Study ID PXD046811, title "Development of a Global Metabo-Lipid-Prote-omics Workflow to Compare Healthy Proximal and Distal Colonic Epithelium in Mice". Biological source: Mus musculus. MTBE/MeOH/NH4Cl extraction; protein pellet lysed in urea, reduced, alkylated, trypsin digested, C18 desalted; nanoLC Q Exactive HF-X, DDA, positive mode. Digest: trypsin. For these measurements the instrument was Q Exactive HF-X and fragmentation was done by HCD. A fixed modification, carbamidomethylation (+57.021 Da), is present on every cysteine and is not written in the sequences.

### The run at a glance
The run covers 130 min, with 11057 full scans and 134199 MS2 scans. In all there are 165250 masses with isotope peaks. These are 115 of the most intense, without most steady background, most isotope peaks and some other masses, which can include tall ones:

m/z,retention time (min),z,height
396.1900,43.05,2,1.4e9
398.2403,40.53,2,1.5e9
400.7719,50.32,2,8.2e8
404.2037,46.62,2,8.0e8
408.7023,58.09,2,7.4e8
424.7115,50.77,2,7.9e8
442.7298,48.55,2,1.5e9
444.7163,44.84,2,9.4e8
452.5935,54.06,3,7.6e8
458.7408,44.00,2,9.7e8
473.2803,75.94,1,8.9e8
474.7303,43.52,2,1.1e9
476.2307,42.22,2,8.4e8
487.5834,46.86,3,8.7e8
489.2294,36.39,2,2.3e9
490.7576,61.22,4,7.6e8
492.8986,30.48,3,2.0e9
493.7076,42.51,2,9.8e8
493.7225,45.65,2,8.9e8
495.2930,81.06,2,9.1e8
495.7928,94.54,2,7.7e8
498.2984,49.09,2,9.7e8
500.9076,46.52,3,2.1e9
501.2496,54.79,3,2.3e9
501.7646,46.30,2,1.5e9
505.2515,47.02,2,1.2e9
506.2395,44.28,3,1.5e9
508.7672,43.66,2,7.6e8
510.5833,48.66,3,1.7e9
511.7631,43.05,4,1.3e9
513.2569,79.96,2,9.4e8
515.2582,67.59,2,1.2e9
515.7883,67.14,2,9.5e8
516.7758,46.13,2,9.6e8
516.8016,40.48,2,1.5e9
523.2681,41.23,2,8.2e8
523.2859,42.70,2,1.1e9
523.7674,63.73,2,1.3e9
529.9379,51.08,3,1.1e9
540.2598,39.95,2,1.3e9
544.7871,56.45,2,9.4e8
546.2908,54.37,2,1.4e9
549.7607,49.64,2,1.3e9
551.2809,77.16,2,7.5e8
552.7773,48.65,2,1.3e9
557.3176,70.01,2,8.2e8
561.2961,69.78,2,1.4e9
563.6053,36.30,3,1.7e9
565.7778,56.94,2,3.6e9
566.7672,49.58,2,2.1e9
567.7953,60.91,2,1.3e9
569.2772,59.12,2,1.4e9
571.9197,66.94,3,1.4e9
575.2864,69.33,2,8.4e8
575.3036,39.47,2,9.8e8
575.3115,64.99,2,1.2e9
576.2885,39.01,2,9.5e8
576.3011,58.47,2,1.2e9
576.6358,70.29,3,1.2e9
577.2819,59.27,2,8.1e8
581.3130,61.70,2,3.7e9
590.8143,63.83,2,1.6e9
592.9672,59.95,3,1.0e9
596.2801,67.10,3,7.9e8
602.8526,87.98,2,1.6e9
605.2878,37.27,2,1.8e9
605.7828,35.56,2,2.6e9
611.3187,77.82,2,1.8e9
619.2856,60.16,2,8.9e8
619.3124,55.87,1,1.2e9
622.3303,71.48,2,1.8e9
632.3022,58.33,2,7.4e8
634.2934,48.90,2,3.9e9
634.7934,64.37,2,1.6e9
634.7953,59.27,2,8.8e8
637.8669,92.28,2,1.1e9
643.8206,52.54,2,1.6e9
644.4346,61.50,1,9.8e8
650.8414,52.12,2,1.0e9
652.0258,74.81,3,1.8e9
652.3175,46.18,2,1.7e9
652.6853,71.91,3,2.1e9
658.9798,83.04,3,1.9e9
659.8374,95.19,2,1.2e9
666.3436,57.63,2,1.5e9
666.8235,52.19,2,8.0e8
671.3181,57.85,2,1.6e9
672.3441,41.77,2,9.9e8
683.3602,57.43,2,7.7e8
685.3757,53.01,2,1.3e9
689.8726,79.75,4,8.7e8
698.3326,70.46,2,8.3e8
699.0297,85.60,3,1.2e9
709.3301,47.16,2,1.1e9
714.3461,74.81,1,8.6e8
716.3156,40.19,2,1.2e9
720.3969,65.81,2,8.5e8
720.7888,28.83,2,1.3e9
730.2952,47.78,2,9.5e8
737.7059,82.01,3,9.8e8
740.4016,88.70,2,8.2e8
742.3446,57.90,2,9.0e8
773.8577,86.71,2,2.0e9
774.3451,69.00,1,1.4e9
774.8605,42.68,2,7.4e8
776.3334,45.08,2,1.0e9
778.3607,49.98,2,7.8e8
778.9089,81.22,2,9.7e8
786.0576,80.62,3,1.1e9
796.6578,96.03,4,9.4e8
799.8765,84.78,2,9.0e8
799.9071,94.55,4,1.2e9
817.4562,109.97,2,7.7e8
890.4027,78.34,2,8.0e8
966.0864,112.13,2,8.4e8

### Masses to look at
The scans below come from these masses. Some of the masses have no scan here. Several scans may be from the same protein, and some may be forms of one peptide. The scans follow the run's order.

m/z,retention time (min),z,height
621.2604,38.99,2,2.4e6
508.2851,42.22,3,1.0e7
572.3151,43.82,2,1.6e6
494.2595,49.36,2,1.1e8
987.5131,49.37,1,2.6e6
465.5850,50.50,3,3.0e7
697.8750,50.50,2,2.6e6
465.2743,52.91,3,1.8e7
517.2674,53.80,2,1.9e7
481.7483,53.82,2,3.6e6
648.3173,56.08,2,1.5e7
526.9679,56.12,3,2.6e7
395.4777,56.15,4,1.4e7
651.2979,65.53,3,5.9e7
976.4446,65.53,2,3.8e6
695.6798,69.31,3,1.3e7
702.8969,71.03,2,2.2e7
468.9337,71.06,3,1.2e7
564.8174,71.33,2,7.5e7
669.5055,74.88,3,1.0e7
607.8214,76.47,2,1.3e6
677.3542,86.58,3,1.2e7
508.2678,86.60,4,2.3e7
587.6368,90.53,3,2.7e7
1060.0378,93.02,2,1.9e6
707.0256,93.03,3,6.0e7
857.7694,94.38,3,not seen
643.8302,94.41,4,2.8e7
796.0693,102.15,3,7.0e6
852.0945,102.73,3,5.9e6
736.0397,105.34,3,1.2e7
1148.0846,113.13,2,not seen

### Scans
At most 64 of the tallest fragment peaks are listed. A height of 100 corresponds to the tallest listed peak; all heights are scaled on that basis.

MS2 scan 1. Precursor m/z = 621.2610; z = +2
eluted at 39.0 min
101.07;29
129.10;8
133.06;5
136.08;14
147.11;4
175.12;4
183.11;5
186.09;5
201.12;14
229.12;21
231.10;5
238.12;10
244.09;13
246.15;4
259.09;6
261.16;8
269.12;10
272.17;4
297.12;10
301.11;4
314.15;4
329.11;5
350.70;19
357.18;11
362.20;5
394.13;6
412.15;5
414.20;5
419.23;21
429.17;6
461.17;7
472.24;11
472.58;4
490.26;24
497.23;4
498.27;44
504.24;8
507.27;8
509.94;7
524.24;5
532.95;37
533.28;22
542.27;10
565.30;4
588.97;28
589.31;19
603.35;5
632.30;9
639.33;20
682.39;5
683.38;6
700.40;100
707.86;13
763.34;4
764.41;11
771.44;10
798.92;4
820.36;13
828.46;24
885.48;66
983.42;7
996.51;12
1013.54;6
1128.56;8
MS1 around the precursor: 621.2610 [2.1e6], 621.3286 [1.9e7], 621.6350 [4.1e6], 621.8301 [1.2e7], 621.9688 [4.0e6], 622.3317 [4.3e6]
Sequence: EEYGMQAEER
Reliability: 90%
Next best: nothing close
From: Synemin (Synm, Q70IV5)
Peak annotations:
| m/z | ion |
|---|---|
| 101.07 | immonium Q |
| 136.08 | immonium Y |
| 175.12 | y1 |
| 231.10 | a2 |
| 259.09 | b2 |
| 461.17 | b4-H2O |
| 504.24 | y4 |
| 632.30 | y5 |
| 763.34 | y6 |
| 820.36 | y7 |
| 983.42 | y8 |
Likely also present: LDQGGAPLAGTNK, charge 2, m/z 621.33; its peaks: y1 147.11, b2 229.12, y2 261.16, b3 357.18, y3 362.20, b4 414.20, y4 419.23, y5 490.26, y6 603.35, y7 700.40, y8 771.44, y9 828.46, y10 885.48, y11 1013.54, y12 1128.56

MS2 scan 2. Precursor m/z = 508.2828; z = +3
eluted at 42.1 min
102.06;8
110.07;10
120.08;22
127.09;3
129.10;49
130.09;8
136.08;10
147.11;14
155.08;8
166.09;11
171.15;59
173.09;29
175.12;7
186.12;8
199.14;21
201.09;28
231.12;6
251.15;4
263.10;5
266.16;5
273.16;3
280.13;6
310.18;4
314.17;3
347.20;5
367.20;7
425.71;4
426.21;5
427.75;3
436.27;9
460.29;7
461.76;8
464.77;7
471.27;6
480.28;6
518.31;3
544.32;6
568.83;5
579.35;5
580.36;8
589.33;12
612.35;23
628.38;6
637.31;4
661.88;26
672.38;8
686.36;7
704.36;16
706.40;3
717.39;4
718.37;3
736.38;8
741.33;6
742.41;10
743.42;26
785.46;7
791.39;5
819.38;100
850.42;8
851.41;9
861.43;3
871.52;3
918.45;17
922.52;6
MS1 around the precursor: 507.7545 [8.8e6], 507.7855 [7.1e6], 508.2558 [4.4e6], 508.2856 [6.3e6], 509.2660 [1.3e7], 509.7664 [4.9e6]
Sequence: AEVSTIHLQSPGRK
Reliability: 99%
Next best: nothing close
From: Synemin (Synm, Q70IV5)
Peak annotations:
| m/z | ion |
|---|---|
| 102.06 | immonium E |
| 110.07 | immonium H |
| 129.10 | y1-H2O |
| 130.09 | y1-NH3 |
| 147.11 | y1 |
| 173.09 | a2 |
| 201.09 | b2 |
| 461.76 | y8^2+ |
| 518.31 | y9^2+ |
| 544.32 | y5 |
| 568.83 | y10^2+ |
| 612.35 | y11^2+ |
| 661.88 | y12^2+ |
| 672.38 | y6 |
| 785.46 | y7 |
| 922.52 | y8 |
Likely also present: VVDDELATR, charge 2, m/z 509.27; its peaks: y1 175.12, b2 199.14, b3 314.17, y3 347.20, y4 460.29, y5 589.33, y6 704.36, y7 819.38, y8 918.45

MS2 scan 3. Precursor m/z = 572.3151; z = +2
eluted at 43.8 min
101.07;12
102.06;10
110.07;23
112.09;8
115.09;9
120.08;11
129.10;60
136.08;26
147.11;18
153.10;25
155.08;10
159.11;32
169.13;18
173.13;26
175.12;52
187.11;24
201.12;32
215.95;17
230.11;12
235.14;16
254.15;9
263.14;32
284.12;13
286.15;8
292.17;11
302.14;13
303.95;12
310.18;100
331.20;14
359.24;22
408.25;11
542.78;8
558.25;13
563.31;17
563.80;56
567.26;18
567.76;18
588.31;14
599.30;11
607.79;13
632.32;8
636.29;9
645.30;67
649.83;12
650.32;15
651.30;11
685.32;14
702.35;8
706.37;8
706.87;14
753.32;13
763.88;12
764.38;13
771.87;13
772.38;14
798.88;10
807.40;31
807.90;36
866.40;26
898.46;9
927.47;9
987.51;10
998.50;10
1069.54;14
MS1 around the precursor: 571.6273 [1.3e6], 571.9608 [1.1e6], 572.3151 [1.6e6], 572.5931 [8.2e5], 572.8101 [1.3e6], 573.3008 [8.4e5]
Sequence: RELEEALGAR
Reliability: 65%
Next best: nothing close
From: Synemin (Synm, Q70IV5), if the peptide is right
Peak annotations:
| m/z | ion |
|---|---|
| 102.06 | immonium E |
| 112.09 | immonium R-NH3 |
| 175.12 | y1 |
| 286.15 | b2 |
| 563.31 | precursor-H2O^2+ |
| 563.80 | precursor-NH3^2+ |
| 599.30 | y6-NH3 |
| 898.46 | b8 |
| 987.51 | y9 |

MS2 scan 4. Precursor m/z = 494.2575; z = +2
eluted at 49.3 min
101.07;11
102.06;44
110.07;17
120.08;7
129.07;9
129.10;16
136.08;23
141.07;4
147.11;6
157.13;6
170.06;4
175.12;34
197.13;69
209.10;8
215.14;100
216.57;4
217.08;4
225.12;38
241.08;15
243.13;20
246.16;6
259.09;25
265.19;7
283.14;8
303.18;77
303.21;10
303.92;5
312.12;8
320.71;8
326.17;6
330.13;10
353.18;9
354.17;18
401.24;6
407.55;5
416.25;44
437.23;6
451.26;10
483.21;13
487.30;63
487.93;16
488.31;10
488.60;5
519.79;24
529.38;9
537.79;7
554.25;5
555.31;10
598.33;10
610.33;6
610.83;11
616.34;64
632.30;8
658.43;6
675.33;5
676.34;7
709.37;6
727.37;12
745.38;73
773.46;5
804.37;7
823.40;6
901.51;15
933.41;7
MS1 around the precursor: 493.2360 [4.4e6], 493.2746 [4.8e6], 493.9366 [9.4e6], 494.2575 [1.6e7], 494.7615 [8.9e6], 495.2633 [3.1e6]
Sequence: ELEEALGAR
Reliability: 99%
Next best: nothing close
From: Synemin (Synm, Q70IV5)
Peak annotations:
| m/z | ion |
|---|---|
| 101.07 | internal-GA-CO |
| 102.06 | a1 |
| 129.07 | internal-GA |
| 175.12 | y1 |
| 215.14 | a2 |
| 225.12 | b2-H2O |
| 241.08 | internal-EE-H2O |
| 243.13 | b2 |
| 246.16 | y2 |
| 259.09 | internal-EE |
| 303.18 | y3 |
| 312.12 | internal-EEA-H2O |
| 330.13 | internal-EEA |
| 354.17 | b3-H2O |
| 483.21 | b4-H2O |
| 487.30 | y5 |
| 554.25 | b5-H2O |
| 598.33 | y6-H2O |
| 616.34 | y6 |
| 727.37 | y7-H2O |
| 745.38 | y7 |
Likely also present: ELQAHGADELLKR, charge 3, m/z 493.94; its peaks: y2 303.21, y4 529.38, y5 658.43, y6 773.46, y8 901.51

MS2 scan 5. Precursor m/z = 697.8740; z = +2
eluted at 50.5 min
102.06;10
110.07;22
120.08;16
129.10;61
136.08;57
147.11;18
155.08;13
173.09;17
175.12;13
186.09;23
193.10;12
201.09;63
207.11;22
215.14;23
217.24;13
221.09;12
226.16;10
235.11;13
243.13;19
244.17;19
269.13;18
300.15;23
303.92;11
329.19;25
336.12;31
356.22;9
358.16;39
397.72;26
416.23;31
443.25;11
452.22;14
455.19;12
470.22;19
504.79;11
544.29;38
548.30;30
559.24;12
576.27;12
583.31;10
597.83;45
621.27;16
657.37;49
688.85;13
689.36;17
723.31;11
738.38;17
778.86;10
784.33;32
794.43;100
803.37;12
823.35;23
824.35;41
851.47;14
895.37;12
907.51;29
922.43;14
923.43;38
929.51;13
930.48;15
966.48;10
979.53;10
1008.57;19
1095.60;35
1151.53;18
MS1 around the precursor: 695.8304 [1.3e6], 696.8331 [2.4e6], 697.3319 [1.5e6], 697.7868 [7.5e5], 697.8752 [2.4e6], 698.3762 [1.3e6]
Against scan 2, the neutral mass is about 128.09 Da lighter. Shared peaks include that scan's b2. Moved by the same mass, divided by the ion's charge: that scan's y5 to 416.23 (y4 here), y6 to 544.29 (y5 here), y7 to 657.37 (y6 here), y8 to 794.43 (y7 here), y8^2+ to 397.72 (y7^2+ here).
Sequence: AEVSTIHLQSPGR
Reliability: 99%
Next best: nothing close
From: Synemin (Synm, Q70IV5)
Peak annotations:
| m/z | ion |
|---|---|
| 102.06 | immonium E |
| 110.07 | immonium H |
| 155.08 | internal-PG |
| 173.09 | a2 |
| 175.12 | y1 |
| 201.09 | b2 |
| 215.14 | internal-TI |
| 300.15 | b3 |
| 329.19 | y3 |
| 397.72 | y7^2+ |
| 416.23 | y4 |
| 470.22 | b5-H2O |
| 504.79 | y9^2+ |
| 544.29 | y5 |
| 548.30 | y10^2+ |
| 583.31 | b6-H2O |
| 597.83 | y11^2+ |
| 657.37 | y6 |
| 689.36 | precursor-NH3^2+ |
| 738.38 | b7 |
| 794.43 | y7 |
| 851.47 | b8 |
| 907.51 | y8 |
| 979.53 | b9 |
| 1008.57 | y9 |
| 1095.60 | y10 |

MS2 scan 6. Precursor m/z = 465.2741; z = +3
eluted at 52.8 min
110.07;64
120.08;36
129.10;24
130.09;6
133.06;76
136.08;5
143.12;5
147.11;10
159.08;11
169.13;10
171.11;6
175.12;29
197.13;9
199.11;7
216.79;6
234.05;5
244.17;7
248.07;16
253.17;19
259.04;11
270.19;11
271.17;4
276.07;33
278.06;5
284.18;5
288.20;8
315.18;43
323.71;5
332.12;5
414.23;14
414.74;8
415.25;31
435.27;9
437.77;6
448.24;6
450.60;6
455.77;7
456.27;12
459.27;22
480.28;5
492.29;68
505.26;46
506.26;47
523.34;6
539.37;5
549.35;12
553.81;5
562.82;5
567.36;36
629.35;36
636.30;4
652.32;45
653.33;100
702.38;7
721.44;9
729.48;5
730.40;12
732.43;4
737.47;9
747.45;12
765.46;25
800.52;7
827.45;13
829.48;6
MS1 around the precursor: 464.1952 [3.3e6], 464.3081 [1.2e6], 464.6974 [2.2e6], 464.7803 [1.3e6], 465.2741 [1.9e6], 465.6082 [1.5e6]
Sequence: LRPVTPTHGFLR
Reliability: 99%
Next best: nothing close
From: Synemin (Synm, Q70IV5)
Peak annotations:
| m/z | ion |
|---|---|
| 110.07 | immonium H |
| 120.08 | immonium F |
| 169.13 | internal-PV-CO |
| 171.11 | internal-TP-CO |
| 175.12 | y1 |
| 197.13 | internal-PV |
| 199.11 | internal-TP |
| 253.17 | b2-NH3 |
| 270.19 | b2 |
| 271.17 | y2-NH3 |
| 284.18 | b5^2+ |
| 288.20 | y2 |
| 315.18 | y5^2+ |
| 323.71 | b6-H2O^2+ |
| 414.23 | y7^2+ |
| 435.27 | y3 |
| 459.27 | precursor-H2O^3+ |
| 480.28 | b9^2+ |
| 492.29 | y4 |
| 539.37 | a5 |
| 549.35 | b5-H2O |
| 553.81 | b10^2+ |
| 562.82 | y10^2+ |
| 567.36 | b5 |
| 629.35 | y5 |
| 730.40 | y6 |
| 737.47 | a7 |
| 747.45 | b7-H2O |
| 765.46 | b7 |
| 827.45 | y7 |

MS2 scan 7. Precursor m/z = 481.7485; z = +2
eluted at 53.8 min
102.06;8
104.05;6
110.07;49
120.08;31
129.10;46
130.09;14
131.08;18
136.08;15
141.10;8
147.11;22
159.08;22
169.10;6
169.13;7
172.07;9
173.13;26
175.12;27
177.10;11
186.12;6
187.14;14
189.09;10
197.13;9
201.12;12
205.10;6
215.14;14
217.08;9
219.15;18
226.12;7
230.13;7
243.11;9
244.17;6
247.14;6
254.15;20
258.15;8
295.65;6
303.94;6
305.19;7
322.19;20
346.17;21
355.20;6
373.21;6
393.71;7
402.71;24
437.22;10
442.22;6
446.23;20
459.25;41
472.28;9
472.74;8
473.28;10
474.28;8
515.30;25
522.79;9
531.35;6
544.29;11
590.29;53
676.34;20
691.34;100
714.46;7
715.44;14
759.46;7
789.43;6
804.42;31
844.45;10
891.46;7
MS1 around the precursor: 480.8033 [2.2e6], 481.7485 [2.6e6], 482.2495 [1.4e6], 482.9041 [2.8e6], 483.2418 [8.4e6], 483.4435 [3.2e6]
Sequence: ASLTMHFR
Reliability: 99%
Next best: nothing close
From: Synemin (Synm, Q70IV5)
Peak annotations:
| m/z | ion |
|---|---|
| 104.05 | immonium M |
| 110.07 | immonium H |
| 120.08 | immonium F |
| 131.08 | a2 |
| 159.08 | b2 |
| 173.13 | internal-SL-CO |
| 175.12 | y1 |
| 187.14 | internal-LT-CO |
| 197.13 | internal-LT-H2O |
| 201.12 | internal-SL |
| 215.14 | internal-LT |
| 244.17 | a3 |
| 254.15 | b3-H2O |
| 295.65 | y4^2+ |
| 322.19 | y2 |
| 346.17 | y5^2+ |
| 355.20 | b4-H2O |
| 393.71 | y6-H2O^2+ |
| 402.71 | y6^2+ |
| 437.22 | y7-H2O^2+ |
| 442.22 | y3-NH3 |
| 446.23 | y7^2+ |
| 459.25 | y3 |
| 472.74 | precursor-H2O^2+ |
| 590.29 | y4 |
| 691.34 | y5 |
| 804.42 | y6 |
| 891.46 | y7 |

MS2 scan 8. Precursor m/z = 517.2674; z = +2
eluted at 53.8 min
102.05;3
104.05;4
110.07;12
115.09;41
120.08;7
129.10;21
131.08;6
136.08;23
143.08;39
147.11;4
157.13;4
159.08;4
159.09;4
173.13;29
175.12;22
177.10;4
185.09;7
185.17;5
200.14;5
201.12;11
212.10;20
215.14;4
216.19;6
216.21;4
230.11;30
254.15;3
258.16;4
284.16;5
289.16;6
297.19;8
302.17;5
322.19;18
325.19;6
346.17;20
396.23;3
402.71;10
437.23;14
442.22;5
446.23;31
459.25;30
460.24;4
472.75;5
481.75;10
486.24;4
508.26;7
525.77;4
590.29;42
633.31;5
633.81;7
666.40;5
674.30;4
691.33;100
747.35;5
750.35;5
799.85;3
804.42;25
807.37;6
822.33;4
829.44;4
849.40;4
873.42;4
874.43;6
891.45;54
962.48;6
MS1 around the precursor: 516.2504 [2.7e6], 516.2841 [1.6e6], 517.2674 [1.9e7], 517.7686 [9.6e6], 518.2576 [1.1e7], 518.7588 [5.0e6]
Against scan 7, the neutral mass is about 71.04 Da heavier. Shared peaks include scan 7's y3, y4, y5, y5^2+, y6, y6^2+, y7 and y7^2+. Shifted by that mass: that scan's b2 to 230.11 (b3 here).
Sequence: AASLTMHFR
Reliability: 99%
Next best: nothing close
From: Synemin (Synm, Q70IV5)
Peak annotations:
| m/z | ion |
|---|---|
| 104.05 | immonium M |
| 110.07 | immonium H |
| 115.09 | a2 |
| 120.08 | immonium F |
| 131.08 | internal-AS-CO |
| 143.08 | b2 |
| 159.08 | internal-AS |
| 173.13 | internal-SL-CO |
| 175.12 | y1 |
| 201.12 | internal-SL |
| 212.10 | b3-H2O |
| 215.14 | internal-LT |
| 230.11 | b3 |
| 284.16 | internal-SLT-H2O |
| 302.17 | internal-SLT |
| 322.19 | y2 |
| 325.19 | b4-H2O |
| 346.17 | y5^2+ |
| 402.71 | y6^2+ |
| 437.23 | y7-H2O^2+ |
| 442.22 | y3-NH3 |
| 446.23 | y7^2+ |
| 459.25 | y3 |
| 472.75 | y8-H2O^2+ |
| 481.75 | y8^2+ |
| 508.26 | precursor-H2O^2+ |
| 590.29 | y4 |
| 674.30 | y5-NH3 |
| 691.33 | y5 |
| 804.42 | y6 |
| 891.45 | y7 |
| 962.48 | y8 |

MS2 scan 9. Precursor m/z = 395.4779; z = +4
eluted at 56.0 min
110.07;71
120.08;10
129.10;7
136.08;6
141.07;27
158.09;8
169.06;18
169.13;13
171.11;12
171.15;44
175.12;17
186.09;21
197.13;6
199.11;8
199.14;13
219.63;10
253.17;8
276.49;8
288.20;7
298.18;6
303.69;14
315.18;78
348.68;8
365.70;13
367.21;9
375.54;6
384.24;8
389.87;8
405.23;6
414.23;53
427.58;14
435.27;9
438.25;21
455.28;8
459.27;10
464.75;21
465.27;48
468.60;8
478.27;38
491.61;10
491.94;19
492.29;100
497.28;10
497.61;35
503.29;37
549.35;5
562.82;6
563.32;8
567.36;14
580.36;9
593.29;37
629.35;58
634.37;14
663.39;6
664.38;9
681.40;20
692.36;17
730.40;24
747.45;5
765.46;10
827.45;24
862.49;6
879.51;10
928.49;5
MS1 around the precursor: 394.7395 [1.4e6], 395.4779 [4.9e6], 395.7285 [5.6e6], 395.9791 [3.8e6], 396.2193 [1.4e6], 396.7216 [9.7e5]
Compared with scan 6, this peptide measures about 185.08 Da heavier. Shared peaks include that scan's y3, y4, y5, y5^2+, y6, y7, y7^2+ and y10^2+. Shifted by that mass: scan 6's b2 to 455.28 (b4 here).
Sequence: ANLRPVTPTHGFLR
Reliability: 99%
Next best: nothing close
From: Synemin (Synm, Q70IV5)
Peak annotations:
| m/z | ion |
|---|---|
| 110.07 | immonium H |
| 120.08 | immonium F |
| 158.09 | a2 |
| 169.06 | b2-NH3 |
| 169.13 | internal-PV-CO |
| 171.11 | internal-TP-CO |
| 175.12 | y1 |
| 186.09 | b2 |
| 197.13 | internal-PV |
| 199.11 | internal-TP |
| 219.63 | b4-NH3^2+ |
| 276.49 | y7^3+ |
| 288.20 | y2 |
| 298.18 | internal-PVT |
| 315.18 | y5^2+ |
| 365.70 | y6^2+ |
| 375.54 | y10^3+ |
| 384.24 | internal-NLR |
| 405.23 | y7-H2O^2+ |
| 414.23 | y7^2+ |
| 427.58 | y11^3+ |
| 435.27 | y3 |
| 438.25 | b4-NH3 |
| 455.28 | b4 |
| 464.75 | y8^2+ |
| 465.27 | y12^3+ |
| 492.29 | y4 |
| 503.29 | y13^3+ |
| 562.82 | y10^2+ |
| 629.35 | y5 |
| 634.37 | b6-NH3 |
| 730.40 | y6 |
| 827.45 | y7 |
| 928.49 | y8 |

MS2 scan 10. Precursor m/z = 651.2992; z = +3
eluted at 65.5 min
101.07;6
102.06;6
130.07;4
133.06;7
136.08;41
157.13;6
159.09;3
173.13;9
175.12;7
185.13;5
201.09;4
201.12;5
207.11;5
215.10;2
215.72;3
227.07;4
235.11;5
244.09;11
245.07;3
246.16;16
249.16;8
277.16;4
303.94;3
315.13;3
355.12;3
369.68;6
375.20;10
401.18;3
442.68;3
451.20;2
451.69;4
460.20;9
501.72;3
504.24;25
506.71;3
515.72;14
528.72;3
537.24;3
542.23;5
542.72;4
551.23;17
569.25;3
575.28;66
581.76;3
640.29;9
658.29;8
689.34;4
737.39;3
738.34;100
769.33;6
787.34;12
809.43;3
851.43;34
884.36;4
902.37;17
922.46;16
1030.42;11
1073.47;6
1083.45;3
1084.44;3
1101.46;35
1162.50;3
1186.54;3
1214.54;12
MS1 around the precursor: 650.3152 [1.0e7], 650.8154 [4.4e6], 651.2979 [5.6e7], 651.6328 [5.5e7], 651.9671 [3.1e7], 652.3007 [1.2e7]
Sequence: EDRWAEDQALYAEEAR
Reliability: 99%
Next best: nothing close
From: Synemin (Synm, Q70IV5)
Peak annotations:
| m/z | ion |
|---|---|
| 101.07 | immonium Q |
| 102.06 | a1 |
| 136.08 | immonium Y |
| 157.13 | internal-AL-CO |
| 159.09 | immonium W |
| 175.12 | y1 |
| 185.13 | internal-AL |
| 201.09 | internal-AE |
| 207.11 | internal-YA-CO |
| 227.07 | b2-H2O |
| 235.11 | internal-YA |
| 244.09 | internal-DQ |
| 245.07 | b2 |
| 246.16 | y2 |
| 249.16 | internal-LY-CO |
| 277.16 | internal-LY |
| 315.13 | internal-DQA |
| 369.68 | y6^2+ |
| 375.20 | y3 |
| 401.18 | b3 |
| 442.68 | b7-H2O^2+ |
| 451.69 | b7^2+ |
| 504.24 | y4 |
| 506.71 | b8-H2O^2+ |
| 515.72 | b8^2+ |
| 542.23 | b9-H2O^2+ |
| 542.72 | b9-NH3^2+ |
| 551.23 | b9^2+ |
| 569.25 | b4-H2O |
| 575.28 | y5 |
| 640.29 | b5-H2O |
| 658.29 | b5 |
| 738.34 | y6 |
| 769.33 | b6-H2O |
| 787.34 | b6 |
| 851.43 | y7 |
| 884.36 | b7-H2O |
| 902.37 | b7 |
| 922.46 | y8 |
| 1030.42 | b8 |
| 1073.47 | a9 |
| 1083.45 | b9-H2O |
| 1084.44 | b9-NH3 |
| 1101.46 | b9 |
| 1186.54 | a10 |
| 1214.54 | b10 |

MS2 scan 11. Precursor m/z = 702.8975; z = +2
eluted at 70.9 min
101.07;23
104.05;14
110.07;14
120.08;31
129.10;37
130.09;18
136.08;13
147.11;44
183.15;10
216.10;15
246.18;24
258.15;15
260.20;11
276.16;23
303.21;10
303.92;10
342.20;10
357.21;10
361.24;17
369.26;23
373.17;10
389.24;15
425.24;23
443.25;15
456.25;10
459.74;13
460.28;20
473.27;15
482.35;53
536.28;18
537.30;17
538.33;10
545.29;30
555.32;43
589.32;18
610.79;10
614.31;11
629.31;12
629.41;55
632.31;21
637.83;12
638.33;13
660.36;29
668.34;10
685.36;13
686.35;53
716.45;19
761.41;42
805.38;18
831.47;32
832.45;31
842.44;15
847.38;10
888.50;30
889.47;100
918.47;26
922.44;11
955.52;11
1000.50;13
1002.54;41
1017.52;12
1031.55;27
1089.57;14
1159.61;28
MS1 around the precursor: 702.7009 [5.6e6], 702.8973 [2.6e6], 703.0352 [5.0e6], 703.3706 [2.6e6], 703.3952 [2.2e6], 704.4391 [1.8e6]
Sequence: LRDYQELLQVK
Reliability: 99%
Next best: nothing close
From: Synemin (Synm, Q70IV5)
Peak annotations:
| m/z | ion |
|---|---|
| 101.07 | immonium Q |
| 129.10 | y1-H2O |
| 130.09 | y1-NH3 |
| 136.08 | immonium Y |
| 147.11 | y1 |
| 246.18 | y2 |
| 357.21 | y3-NH3 |
| 459.74 | b7^2+ |
| 805.38 | b6 |
| 918.47 | b7 |
| 1031.55 | b8 |
| 1159.61 | b9 |
Likely also present: RVLLFSDGNSQGATAEAIEK, charge 3, m/z 702.70; its peaks: y2 276.16, b3 369.26, y3 389.24, b4 482.35, y5 589.32, b5 629.41, y6 660.36, b6 716.45, y7 761.41, b7 831.47, b8 888.50, y9 889.47, b9 1002.54, y10 1017.52, b10 1089.57

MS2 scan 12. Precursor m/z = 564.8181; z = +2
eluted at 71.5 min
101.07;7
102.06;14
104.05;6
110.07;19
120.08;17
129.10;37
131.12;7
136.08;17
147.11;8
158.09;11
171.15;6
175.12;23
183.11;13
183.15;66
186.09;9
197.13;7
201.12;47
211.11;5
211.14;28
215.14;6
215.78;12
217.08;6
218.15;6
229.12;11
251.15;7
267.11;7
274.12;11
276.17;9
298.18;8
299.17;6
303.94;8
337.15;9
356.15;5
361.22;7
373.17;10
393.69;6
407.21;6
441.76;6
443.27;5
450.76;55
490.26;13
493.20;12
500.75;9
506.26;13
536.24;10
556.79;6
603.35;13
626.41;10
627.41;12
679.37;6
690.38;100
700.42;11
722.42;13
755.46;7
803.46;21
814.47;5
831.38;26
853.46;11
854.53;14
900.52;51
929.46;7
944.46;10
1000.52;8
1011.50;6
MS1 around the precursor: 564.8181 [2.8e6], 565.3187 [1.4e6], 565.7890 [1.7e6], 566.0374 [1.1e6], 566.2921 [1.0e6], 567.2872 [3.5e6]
Sequence: EVPISLEVSR
Reliability: 99%
Next best: nothing close
From: Synemin (Synm, Q70IV5)
Peak annotations:
| m/z | ion |
|---|---|
| 102.06 | a1 |
| 158.09 | y1-NH3 |
| 175.12 | y1 |
| 183.15 | internal-PI-CO |
| 197.13 | internal-VP |
| 201.12 | a2 |
| 211.11 | b2-H2O |
| 211.14 | internal-PI |
| 229.12 | b2 |
| 298.18 | a3 |
| 361.22 | y3 |
| 441.76 | y8-H2O^2+ |
| 450.76 | y8^2+ |
| 490.26 | y4 |
| 603.35 | y5 |
| 690.38 | y6 |
| 803.46 | y7 |
| 900.52 | y8 |

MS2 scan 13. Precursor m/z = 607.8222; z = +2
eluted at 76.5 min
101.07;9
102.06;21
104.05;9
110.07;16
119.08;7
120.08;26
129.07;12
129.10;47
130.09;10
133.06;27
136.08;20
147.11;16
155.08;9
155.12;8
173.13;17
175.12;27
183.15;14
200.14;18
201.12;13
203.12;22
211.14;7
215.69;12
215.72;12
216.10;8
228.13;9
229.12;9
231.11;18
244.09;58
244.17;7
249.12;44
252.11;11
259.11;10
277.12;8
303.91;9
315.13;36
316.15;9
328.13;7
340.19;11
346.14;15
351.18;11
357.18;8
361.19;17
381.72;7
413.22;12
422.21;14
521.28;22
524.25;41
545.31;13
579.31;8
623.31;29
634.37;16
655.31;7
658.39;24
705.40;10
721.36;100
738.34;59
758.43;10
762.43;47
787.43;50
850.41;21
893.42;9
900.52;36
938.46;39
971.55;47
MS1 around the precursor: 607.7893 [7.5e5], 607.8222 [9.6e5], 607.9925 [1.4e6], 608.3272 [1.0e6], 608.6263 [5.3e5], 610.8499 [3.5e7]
Sequence: N[Deamidated]QALELEQLR
Reliability: 65%
Next best: NQ[Deamidated]ALELEQLR 30%
From: Synemin (Synm, Q70IV5)
Peak annotations for the leading candidate:
| m/z | ion |
|---|---|
| 101.07 | immonium Q |
| 102.06 | immonium E |
| 175.12 | y1 |
| 216.10 | a2 |
| 244.09 | b2 |
| 315.13 | b3 |
| 545.31 | y4 |
| 658.39 | y5 |
| 787.43 | y6 |
| 900.52 | y7 |
| 971.55 | y8 |

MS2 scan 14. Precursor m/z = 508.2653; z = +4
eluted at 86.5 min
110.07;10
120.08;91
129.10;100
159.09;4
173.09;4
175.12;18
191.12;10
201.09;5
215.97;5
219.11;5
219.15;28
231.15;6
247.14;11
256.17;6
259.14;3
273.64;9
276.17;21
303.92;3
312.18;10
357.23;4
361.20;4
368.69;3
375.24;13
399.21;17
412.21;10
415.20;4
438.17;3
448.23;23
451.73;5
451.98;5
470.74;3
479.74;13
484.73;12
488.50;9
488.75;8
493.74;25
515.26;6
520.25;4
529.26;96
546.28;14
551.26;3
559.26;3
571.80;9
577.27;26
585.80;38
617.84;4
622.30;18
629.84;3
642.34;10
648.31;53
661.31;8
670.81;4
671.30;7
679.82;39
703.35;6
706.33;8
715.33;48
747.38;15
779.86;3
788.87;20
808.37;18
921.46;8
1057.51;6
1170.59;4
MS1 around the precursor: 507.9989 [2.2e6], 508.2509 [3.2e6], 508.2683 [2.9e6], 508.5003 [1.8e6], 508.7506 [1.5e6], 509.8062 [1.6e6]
Sequence: LRDVHDSYALLVAESWR
Reliability: 99%
Next best: nothing close
From: Synemin (Synm, Q70IV5)
Peak annotations:
| m/z | ion |
|---|---|
| 110.07 | immonium H |
| 159.09 | immonium W |
| 175.12 | y1 |
| 361.20 | y2 |
| 368.69 | b6^2+ |
| 412.21 | b7^2+ |
| 448.23 | y3 |
| 484.73 | b8-H2O^2+ |
| 493.74 | b8^2+ |
| 520.25 | b9-H2O^2+ |
| 529.26 | b9^2+ |
| 559.26 | y4-H2O |
| 577.27 | y4 |
| 585.80 | b10^2+ |
| 642.34 | b11^2+ |
| 648.31 | y5 |
| 747.38 | y6 |
| 1057.51 | b9 |
| 1170.59 | b10 |

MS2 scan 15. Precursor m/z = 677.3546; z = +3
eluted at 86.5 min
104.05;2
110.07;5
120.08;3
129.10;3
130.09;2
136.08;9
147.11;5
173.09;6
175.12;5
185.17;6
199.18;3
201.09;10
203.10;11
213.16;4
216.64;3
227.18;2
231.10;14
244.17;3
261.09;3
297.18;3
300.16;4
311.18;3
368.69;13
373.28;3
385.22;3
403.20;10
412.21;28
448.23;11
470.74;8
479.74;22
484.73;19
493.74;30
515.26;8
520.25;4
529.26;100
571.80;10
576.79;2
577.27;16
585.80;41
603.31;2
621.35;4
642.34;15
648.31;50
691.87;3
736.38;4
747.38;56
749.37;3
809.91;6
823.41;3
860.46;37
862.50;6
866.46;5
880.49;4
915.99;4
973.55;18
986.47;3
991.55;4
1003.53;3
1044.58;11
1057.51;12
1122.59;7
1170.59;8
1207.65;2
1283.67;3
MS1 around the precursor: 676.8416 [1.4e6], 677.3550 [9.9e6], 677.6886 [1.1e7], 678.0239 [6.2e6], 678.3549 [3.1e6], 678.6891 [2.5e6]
The same neutral mass as scan 14, at another charge and at about the same time. Shared peaks include scan 14's b10, b10^2+, b11^2+, y1, y3, y4, y5 and y6.
Sequence: LRDVHDSYALLVAESWR
Reliability: 99%
Next best: nothing close
From: Synemin (Synm, Q70IV5)
Peak annotations:
| m/z | ion |
|---|---|
| 110.07 | immonium H |
| 136.08 | immonium Y |
| 173.09 | internal-AE-CO |
| 175.12 | y1 |
| 185.17 | internal-LV-CO |
| 199.18 | internal-LL-CO |
| 201.09 | internal-AE |
| 213.16 | internal-LV |
| 227.18 | internal-LL |
| 300.16 | internal-VAE |
| 311.18 | b5^2+ |
| 368.69 | b6^2+ |
| 385.22 | b3 |
| 403.20 | b7-H2O^2+ |
| 412.21 | b7^2+ |
| 448.23 | y3 |
| 484.73 | b8-H2O^2+ |
| 493.74 | b8^2+ |
| 520.25 | b9-H2O^2+ |
| 529.26 | b9^2+ |
| 576.79 | b10-H2O^2+ |
| 577.27 | y4 |
| 585.80 | b10^2+ |
| 621.35 | b5 |
| 642.34 | b11^2+ |
| 648.31 | y5 |
| 691.87 | b12^2+ |
| 736.38 | b6 |
| 747.38 | y6 |
| 823.41 | b7 |
| 860.46 | y7 |
| 973.55 | y8 |
| 986.47 | b8 |
| 1044.58 | y9 |
| 1057.51 | b9 |
| 1170.59 | b10 |
| 1207.65 | y10 |
| 1283.67 | b11 |

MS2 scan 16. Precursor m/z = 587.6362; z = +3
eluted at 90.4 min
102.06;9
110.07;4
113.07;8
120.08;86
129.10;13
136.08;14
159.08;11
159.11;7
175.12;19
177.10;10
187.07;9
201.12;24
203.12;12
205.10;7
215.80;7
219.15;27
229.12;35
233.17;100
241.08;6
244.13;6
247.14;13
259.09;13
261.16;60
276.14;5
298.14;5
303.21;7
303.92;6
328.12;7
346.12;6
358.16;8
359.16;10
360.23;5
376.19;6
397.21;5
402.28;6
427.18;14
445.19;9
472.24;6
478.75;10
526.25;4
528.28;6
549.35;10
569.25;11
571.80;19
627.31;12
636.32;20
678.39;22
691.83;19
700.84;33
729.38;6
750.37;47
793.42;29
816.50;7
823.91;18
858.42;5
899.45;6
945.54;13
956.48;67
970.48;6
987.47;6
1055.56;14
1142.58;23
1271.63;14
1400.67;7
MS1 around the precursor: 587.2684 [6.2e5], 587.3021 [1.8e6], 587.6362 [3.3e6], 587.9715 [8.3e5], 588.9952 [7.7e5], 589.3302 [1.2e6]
Sequence: IFVEESVYDEFVKR at M+1
Reliability: 90%
Next best: nothing close
From: Aldehyde dehydrogenase 1A1 (Aldh1a1, P24549)
Peak annotations:
| m/z | ion |
|---|---|
| 102.06 | immonium E |
| 120.08 | immonium F |
| 136.08 | immonium Y |
| 175.12 | y1 |
| 201.12 | internal-VE-CO |
| 219.15 | internal-FV-CO |
| 229.12 | internal-VE |
| 233.17 | a2 |
| 241.08 | internal-EE-H2O |
| 247.14 | internal-FV |
| 259.09 | internal-EE |
| 261.16 | b2 |
| 303.21 | y2 |
| 328.12 | internal-EES-H2O |
| 346.12 | internal-EES |
| 358.16 | internal-VEE |
| 360.23 | b3 |
| 376.19 | internal-FVE |
| 397.21 | y6^2+ |
| 402.28 | y3 |
| 445.19 | internal-VEES |
| 478.75 | y7^2+ |
| 528.28 | y8^2+ |
| 549.35 | y4 |
| 571.80 | y9^2+ |
| 627.31 | y10-H2O^2+ |
| 636.32 | y10^2+ |
| 678.39 | y5 |
| 691.83 | y11-H2O^2+ |
| 700.84 | y11^2+ |
| 750.37 | y12^2+ |
| 793.42 | y6 |
| 823.91 | y13^2+ |
| 956.48 | y7 |
| 1055.56 | y8 |
| 1142.58 | y9 |
| 1271.63 | y10 |
| 1400.67 | y11 |

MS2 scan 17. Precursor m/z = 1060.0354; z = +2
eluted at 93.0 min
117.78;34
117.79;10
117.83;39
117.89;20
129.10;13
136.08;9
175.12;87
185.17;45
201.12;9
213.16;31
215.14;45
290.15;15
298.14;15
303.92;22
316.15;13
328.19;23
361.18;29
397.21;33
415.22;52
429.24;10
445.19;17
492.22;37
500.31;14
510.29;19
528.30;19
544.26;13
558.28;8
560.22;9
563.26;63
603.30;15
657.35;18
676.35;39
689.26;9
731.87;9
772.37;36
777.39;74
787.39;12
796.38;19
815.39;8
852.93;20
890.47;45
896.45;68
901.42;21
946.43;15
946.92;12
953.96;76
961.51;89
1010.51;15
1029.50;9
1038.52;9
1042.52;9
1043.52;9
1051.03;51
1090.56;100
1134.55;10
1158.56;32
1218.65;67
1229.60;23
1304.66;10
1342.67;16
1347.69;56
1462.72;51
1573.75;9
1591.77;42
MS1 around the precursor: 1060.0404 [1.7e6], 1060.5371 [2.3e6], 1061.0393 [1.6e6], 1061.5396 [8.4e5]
Sequence: VIDSLEDEKEALTLAMADR
Reliability: 99%
Next best: nothing close
From: Synemin (Synm, Q70IV5)
Peak annotations:
| m/z | ion |
|---|---|
| 175.12 | y1 |
| 185.17 | a2 |
| 201.12 | internal-SL |
| 213.16 | b2 |
| 215.14 | internal-LT |
| 290.15 | y2 |
| 298.14 | internal-IDS-H2O |
| 316.15 | internal-IDS |
| 328.19 | b3 |
| 361.18 | y3 |
| 397.21 | b4-H2O |
| 415.22 | b4 |
| 429.24 | internal-IDSL |
| 445.19 | internal-DSLE |
| 492.22 | y4 |
| 500.31 | a5 |
| 510.29 | b5-H2O |
| 528.30 | b5 |
| 563.26 | y5 |
| 657.35 | b6 |
| 676.35 | y6 |
| 731.87 | y13^2+ |
| 772.37 | b7 |
| 777.39 | y7 |
| 796.38 | y14^2+ |
| 852.93 | y15^2+ |
| 890.47 | y8 |
| 896.45 | y16^2+ |
| 901.42 | b8 |
| 953.96 | y17^2+ |
| 961.51 | y9 |
| 1010.51 | y18^2+ |
| 1029.50 | b9 |
| 1051.03 | precursor-H2O^2+ |
| 1090.56 | y10 |
| 1158.56 | b10 |
| 1218.65 | y11 |
| 1229.60 | b11 |
| 1342.67 | b12 |
| 1347.69 | y12 |
| 1462.72 | y13 |
| 1573.75 | y14-H2O |
| 1591.77 | y14 |

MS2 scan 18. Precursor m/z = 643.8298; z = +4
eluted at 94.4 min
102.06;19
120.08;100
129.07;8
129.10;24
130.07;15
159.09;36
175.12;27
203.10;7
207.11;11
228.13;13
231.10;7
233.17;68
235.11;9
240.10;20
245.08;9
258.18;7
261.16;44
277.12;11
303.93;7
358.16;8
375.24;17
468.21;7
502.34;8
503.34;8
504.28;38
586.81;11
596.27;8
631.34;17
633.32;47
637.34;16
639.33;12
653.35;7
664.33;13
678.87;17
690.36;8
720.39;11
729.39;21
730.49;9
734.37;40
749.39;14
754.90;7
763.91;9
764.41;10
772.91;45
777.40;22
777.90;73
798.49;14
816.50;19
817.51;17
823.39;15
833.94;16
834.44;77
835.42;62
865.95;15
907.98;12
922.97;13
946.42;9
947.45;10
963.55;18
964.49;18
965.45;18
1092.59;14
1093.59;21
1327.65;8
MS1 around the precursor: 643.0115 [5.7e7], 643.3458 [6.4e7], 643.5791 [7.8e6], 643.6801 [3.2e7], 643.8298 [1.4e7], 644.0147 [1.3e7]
Sequence: QQLDELNWSTALAEGERDALRR at M+1
Reliability: 90%
Next best: nothing close
From: Synemin (Synm, Q70IV5)
Peak annotations:
| m/z | ion |
|---|---|
| 102.06 | immonium E |
| 159.09 | immonium W |
| 175.12 | y1 |
| 240.10 | b2-NH3 |
| 258.18 | y4^2+ |
| 358.16 | internal-LDE |
| 468.21 | b4-NH3 |
| 586.81 | y10^2+ |
| 596.27 | b5-H2O |
| 653.35 | y17^3+ |
| 678.87 | y12^2+ |
| 720.39 | y13-H2O^2+ |
| 729.39 | y13^2+ |
| 763.91 | y14-H2O^2+ |
| 764.41 | y14-NH3^2+ |
| 772.91 | y14^2+ |
| 823.39 | b7-H2O |
| 865.95 | y15^2+ |
| 922.97 | y16^2+ |

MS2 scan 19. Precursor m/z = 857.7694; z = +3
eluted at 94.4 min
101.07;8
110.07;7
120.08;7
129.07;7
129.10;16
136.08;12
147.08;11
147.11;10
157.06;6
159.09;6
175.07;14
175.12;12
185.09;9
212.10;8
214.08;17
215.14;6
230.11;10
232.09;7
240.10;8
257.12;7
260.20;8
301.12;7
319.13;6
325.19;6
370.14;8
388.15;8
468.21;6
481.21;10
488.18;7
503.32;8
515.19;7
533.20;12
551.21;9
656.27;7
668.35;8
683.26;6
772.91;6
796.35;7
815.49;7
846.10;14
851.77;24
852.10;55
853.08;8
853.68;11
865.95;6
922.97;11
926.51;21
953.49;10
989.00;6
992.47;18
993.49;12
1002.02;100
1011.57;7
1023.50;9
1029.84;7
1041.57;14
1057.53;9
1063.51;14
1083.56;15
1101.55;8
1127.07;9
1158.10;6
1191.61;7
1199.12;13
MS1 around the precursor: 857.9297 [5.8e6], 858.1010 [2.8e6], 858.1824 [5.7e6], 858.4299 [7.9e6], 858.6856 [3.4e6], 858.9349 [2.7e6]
Sequence: QQLDELNWSTALAEGERDALRR
Reliability: 90%
Next best: nothing close
From: Synemin (Synm, Q70IV5)
Peak annotations:
| m/z | ion |
|---|---|
| 101.07 | a1 |
| 159.09 | immonium W |
| 175.12 | y1 |
| 240.10 | b2-NH3 |
| 257.12 | b2 |
| 468.21 | b4-NH3 |
| 772.91 | y14^2+ |
| 851.77 | precursor-H2O^3+ |
| 852.10 | precursor-NH3^3+ |
| 865.95 | y15^2+ |
| 922.97 | y16^2+ |
| 1101.55 | y19^2+ |
| 1158.10 | y20^2+ |

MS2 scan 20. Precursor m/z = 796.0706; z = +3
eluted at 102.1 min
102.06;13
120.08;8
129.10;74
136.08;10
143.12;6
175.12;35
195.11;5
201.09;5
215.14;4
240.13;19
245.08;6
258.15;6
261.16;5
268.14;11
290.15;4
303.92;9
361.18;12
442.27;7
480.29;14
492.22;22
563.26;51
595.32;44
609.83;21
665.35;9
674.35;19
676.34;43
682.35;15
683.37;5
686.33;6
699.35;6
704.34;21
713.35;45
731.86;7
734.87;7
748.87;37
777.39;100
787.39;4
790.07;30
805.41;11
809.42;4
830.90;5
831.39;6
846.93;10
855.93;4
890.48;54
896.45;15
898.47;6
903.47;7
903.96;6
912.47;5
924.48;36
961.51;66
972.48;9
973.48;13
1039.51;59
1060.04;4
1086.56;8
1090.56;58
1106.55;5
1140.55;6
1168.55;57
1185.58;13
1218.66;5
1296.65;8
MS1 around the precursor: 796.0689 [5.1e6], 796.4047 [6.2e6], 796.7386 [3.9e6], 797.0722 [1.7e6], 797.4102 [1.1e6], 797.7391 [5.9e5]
Compared with scan 17, the neutral mass is about 267.13 Da heavier. The peaks in common include scan 17's y6, y7, y8, y9, y10, y11, y13^2+ and y16^2+. Moved by the same mass: scan 17's b2 to 480.29 (b4 here), b3 to 595.32 (b5 here), b4 to 682.35 (b6 here), b6 to 924.48 (b8 here), b7 to 1039.51 (b9 here).
Sequence: [Gln->pyro-Glu]-QRVIDSLEDEKEALTLAMADR
Reliability: 99%
Next best: nothing close
From: Synemin (Synm, Q70IV5)
Peak annotations:
| m/z | ion |
|---|---|
| 102.06 | immonium E |
| 175.12 | y1 |
| 201.09 | internal-EA |
| 215.14 | internal-LT |
| 240.13 | internal-EK-H2O |
| 245.08 | internal-ED |
| 258.15 | internal-EK |
| 268.14 | b2 |
| 290.15 | y2 |
| 361.18 | y3 |
| 442.27 | internal-KEAL |
| 480.29 | b4 |
| 492.22 | y4 |
| 563.26 | y5 |
| 595.32 | b5 |
| 609.83 | y11^2+ |
| 665.35 | y12-H2O^2+ |
| 674.35 | y12^2+ |
| 676.34 | y6 |
| 682.35 | b6 |
| 704.34 | b12-H2O^2+ |
| 713.35 | b12^2+ |
| 731.86 | y13^2+ |
| 748.87 | b13^2+ |
| 777.39 | y7 |
| 790.07 | precursor-H2O^3+ |
| 805.41 | b14^2+ |
| 846.93 | b15-H2O^2+ |
| 855.93 | b15^2+ |
| 890.48 | y8 |
| 896.45 | y16^2+ |
| 903.47 | b16-H2O^2+ |
| 903.96 | b16-NH3^2+ |
| 912.47 | b16^2+ |
| 924.48 | b8 |
| 961.51 | y9 |
| 1039.51 | b9 |
| 1060.04 | y19^2+ |
| 1090.56 | y10 |
| 1106.55 | b20^2+ |
| 1140.55 | a10 |
| 1168.55 | b10 |
| 1218.66 | y11 |
| 1296.65 | b11 |

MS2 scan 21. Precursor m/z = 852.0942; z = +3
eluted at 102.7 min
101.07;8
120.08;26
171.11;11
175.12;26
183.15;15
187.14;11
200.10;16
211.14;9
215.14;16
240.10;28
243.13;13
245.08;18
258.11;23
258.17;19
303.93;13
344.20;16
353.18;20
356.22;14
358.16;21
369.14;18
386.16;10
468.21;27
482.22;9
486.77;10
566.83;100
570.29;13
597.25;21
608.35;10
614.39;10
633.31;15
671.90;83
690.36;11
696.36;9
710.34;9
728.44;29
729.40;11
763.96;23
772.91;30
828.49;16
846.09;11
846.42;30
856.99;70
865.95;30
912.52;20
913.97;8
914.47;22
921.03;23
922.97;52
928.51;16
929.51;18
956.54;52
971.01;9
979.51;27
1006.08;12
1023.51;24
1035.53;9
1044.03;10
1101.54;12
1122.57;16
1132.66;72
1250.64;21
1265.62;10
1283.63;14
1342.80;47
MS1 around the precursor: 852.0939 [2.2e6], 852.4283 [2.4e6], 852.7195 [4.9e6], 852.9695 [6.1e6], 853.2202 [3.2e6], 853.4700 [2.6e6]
Against scan 19, the neutral mass is about 17.03 Da lighter. Recurring here: scan 19's y1, y14^2+, y15^2+, y16^2+ and y19^2+. Moved by the same mass: that scan's b2 to 240.10.
Sequence: [Gln->pyro-Glu]-QQLDELNWSTALAEGERDALRR
Reliability: 99%
Next best: nothing close
From: Synemin (Synm, Q70IV5)
Peak annotations:
| m/z | ion |
|---|---|
| 101.07 | immonium Q |
| 175.12 | y1 |
| 240.10 | b2 |
| 258.11 | internal-AEG |
| 258.17 | y4^2+ |
| 353.18 | b3 |
| 358.16 | internal-LDE |
| 468.21 | b4 |
| 486.77 | y8^2+ |
| 597.25 | b5 |
| 710.34 | b6 |
| 729.40 | y13^2+ |
| 772.91 | y14^2+ |
| 846.09 | precursor-H2O^3+ |
| 846.42 | precursor-NH3^3+ |
| 865.95 | y15^2+ |
| 913.97 | y16-H2O^2+ |
| 914.47 | y16-NH3^2+ |
| 922.97 | y16^2+ |
| 971.01 | y17-NH3^2+ |
| 979.51 | y17^2+ |
| 1035.53 | y18-NH3^2+ |
| 1044.03 | y18^2+ |
| 1101.54 | y19^2+ |
Likely also present: LTFFNSTLNTSGLVAQGEALPIPGAHRPGLVTK, charge 4, m/z 852.47; its peaks: b2 215.14, y6 614.39, y11 1132.66, b12 1283.63, y13 1342.80

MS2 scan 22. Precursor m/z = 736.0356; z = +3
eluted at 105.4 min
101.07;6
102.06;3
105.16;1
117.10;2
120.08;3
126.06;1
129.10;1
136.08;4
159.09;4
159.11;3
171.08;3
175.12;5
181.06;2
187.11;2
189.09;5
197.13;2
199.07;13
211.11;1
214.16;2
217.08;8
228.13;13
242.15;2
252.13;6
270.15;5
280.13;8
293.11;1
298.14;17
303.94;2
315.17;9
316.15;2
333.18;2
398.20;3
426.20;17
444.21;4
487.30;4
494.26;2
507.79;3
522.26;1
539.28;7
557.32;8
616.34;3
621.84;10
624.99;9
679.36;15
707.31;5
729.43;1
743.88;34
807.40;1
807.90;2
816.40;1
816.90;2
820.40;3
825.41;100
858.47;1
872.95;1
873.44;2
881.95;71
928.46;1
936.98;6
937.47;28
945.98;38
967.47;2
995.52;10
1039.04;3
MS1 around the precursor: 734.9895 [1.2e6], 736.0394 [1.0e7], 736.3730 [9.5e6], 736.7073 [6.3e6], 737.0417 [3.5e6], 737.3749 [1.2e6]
Sequence: ESVQLYEDEVRELEQALR
Reliability: 99%
Next best: nothing close
From: Synemin (Synm, Q70IV5)
Peak annotations:
| m/z | ion |
|---|---|
| 101.07 | immonium Q |
| 102.06 | a1 |
| 136.08 | immonium Y |
| 159.11 | internal-SV-CO |
| 175.12 | y1 |
| 187.11 | internal-SV |
| 189.09 | a2 |
| 199.07 | b2-H2O |
| 214.16 | internal-QL-CO |
| 217.08 | b2 |
| 228.13 | internal-VQ |
| 242.15 | internal-QL |
| 293.11 | internal-YE |
| 298.14 | b3-H2O |
| 315.17 | internal-SVQ |
| 316.15 | b3 |
| 426.20 | b4-H2O |
| 444.21 | b4 |
| 487.30 | y4 |
| 507.79 | y8^2+ |
| 539.28 | b5-H2O |
| 557.32 | y9^2+ |
| 616.34 | y5 |
| 621.84 | y10^2+ |
| 679.36 | y11^2+ |
| 729.43 | y6 |
| 743.88 | y12^2+ |
| 816.40 | y13-H2O^2+ |
| 816.90 | y13-NH3^2+ |
| 825.41 | y13^2+ |
| 858.47 | y7 |
| 872.95 | y14-H2O^2+ |
| 873.44 | y14-NH3^2+ |
| 881.95 | y14^2+ |
| 936.98 | y15-H2O^2+ |
| 937.47 | y15-NH3^2+ |
| 945.98 | y15^2+ |
| 995.52 | y16^2+ |
| 1039.04 | y17^2+ |

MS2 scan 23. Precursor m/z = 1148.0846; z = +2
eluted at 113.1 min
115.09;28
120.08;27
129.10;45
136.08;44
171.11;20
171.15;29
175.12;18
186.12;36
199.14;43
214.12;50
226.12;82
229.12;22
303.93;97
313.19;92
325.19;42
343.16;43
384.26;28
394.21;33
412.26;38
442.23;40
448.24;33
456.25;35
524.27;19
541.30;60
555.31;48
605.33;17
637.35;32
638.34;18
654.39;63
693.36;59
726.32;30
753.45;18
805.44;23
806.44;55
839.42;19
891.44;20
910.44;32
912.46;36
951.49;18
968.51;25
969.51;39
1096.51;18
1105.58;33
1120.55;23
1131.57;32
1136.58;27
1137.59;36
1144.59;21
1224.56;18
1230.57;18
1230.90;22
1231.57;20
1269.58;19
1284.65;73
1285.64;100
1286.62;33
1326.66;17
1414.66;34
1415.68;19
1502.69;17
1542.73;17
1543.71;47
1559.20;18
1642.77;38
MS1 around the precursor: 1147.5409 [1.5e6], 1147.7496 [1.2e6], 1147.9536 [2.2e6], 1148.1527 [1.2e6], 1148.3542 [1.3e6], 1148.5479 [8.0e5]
Sequence: VVNVEIVEEPMSYIGGGKIDF
Reliability: 99%
Next best: nothing close
From: Synemin (Synm, Q70IV5)
Peak annotations:
| m/z | ion |
|---|---|
| 120.08 | immonium F |
| 136.08 | immonium Y |
| 171.15 | a2 |
| 199.14 | b2 |
| 313.19 | b3 |
| 343.16 | internal-NVE |
| 384.26 | a4 |
| 412.26 | b4 |
| 442.23 | internal-VNVE |
| 456.25 | internal-NVEI |
| 524.27 | b5-NH3 |
| 541.30 | b5 |
| 637.35 | b6-NH3 |
| 654.39 | b6 |
| 693.36 | y7 |
| 753.45 | b7 |
| 806.44 | y8 |
| 951.49 | b18^2+ |
| 969.51 | y9 |
| 1284.65 | y12 |
| 1326.66 | b12 |
| 1542.73 | y14 |

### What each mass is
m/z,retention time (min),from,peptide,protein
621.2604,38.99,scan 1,EEYGMQAEER,Synm
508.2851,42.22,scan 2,AEVSTIHLQSPGRK,Synm
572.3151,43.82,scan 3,RELEEALGAR (uncertain),"Synm, if the peptide is right"
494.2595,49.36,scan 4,ELEEALGAR,Synm
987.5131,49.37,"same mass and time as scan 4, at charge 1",ELEEALGAR,Synm
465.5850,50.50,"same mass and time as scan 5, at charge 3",AEVSTIHLQSPGR,Synm
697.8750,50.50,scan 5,AEVSTIHLQSPGR,Synm
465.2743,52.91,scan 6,LRPVTPTHGFLR,Synm
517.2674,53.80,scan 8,AASLTMHFR,Synm
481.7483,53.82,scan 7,ASLTMHFR,Synm
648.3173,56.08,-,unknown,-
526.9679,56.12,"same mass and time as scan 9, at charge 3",ANLRPVTPTHGFLR,Synm
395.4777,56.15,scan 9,ANLRPVTPTHGFLR,Synm
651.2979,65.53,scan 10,EDRWAEDQALYAEEAR,Synm
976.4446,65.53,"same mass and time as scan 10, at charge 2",EDRWAEDQALYAEEAR,Synm
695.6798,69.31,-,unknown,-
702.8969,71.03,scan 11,LRDYQELLQVK,Synm
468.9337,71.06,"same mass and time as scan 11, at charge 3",LRDYQELLQVK,Synm
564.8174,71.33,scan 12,EVPISLEVSR,Synm
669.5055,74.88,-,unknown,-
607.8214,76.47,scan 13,N[Deamidated]QALELEQLR (site uncertain),Synm
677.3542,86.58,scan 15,LRDVHDSYALLVAESWR,Synm
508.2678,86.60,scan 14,LRDVHDSYALLVAESWR,Synm
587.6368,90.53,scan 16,IFVEESVYDEFVKR at M+1,Aldh1a1
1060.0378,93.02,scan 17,VIDSLEDEKEALTLAMADR,Synm
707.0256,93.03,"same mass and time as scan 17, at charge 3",VIDSLEDEKEALTLAMADR,Synm
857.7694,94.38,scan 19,QQLDELNWSTALAEGERDALRR,Synm
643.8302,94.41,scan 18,QQLDELNWSTALAEGERDALRR at M+1,Synm
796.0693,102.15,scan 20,[Gln->pyro-Glu]-QRVIDSLEDEKEALTLAMADR,Synm
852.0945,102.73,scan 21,[Gln->pyro-Glu]-QQLDELNWSTALAEGERDALRR,Synm
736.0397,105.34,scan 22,ESVQLYEDEVRELEQALR,Synm
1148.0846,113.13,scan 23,VVNVEIVEEPMSYIGGGKIDF,Synm

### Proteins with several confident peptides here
- Scans 1, 2, 4, 5, 6, 7, 8, 9, 10, 11, 12, 13, 14, 15, 17, 18, 19, 20, 21, 22 and 23: 18 peptides of Synemin (Synm, Q70IV5). These scans cover residues 50-65, 69-90, 119-127, 159-167, 180-214, 239-248, 260-301, 424-437, 577-586, 590-603 and 745-765 of its 1561 residues. Scan 3 may belong here too.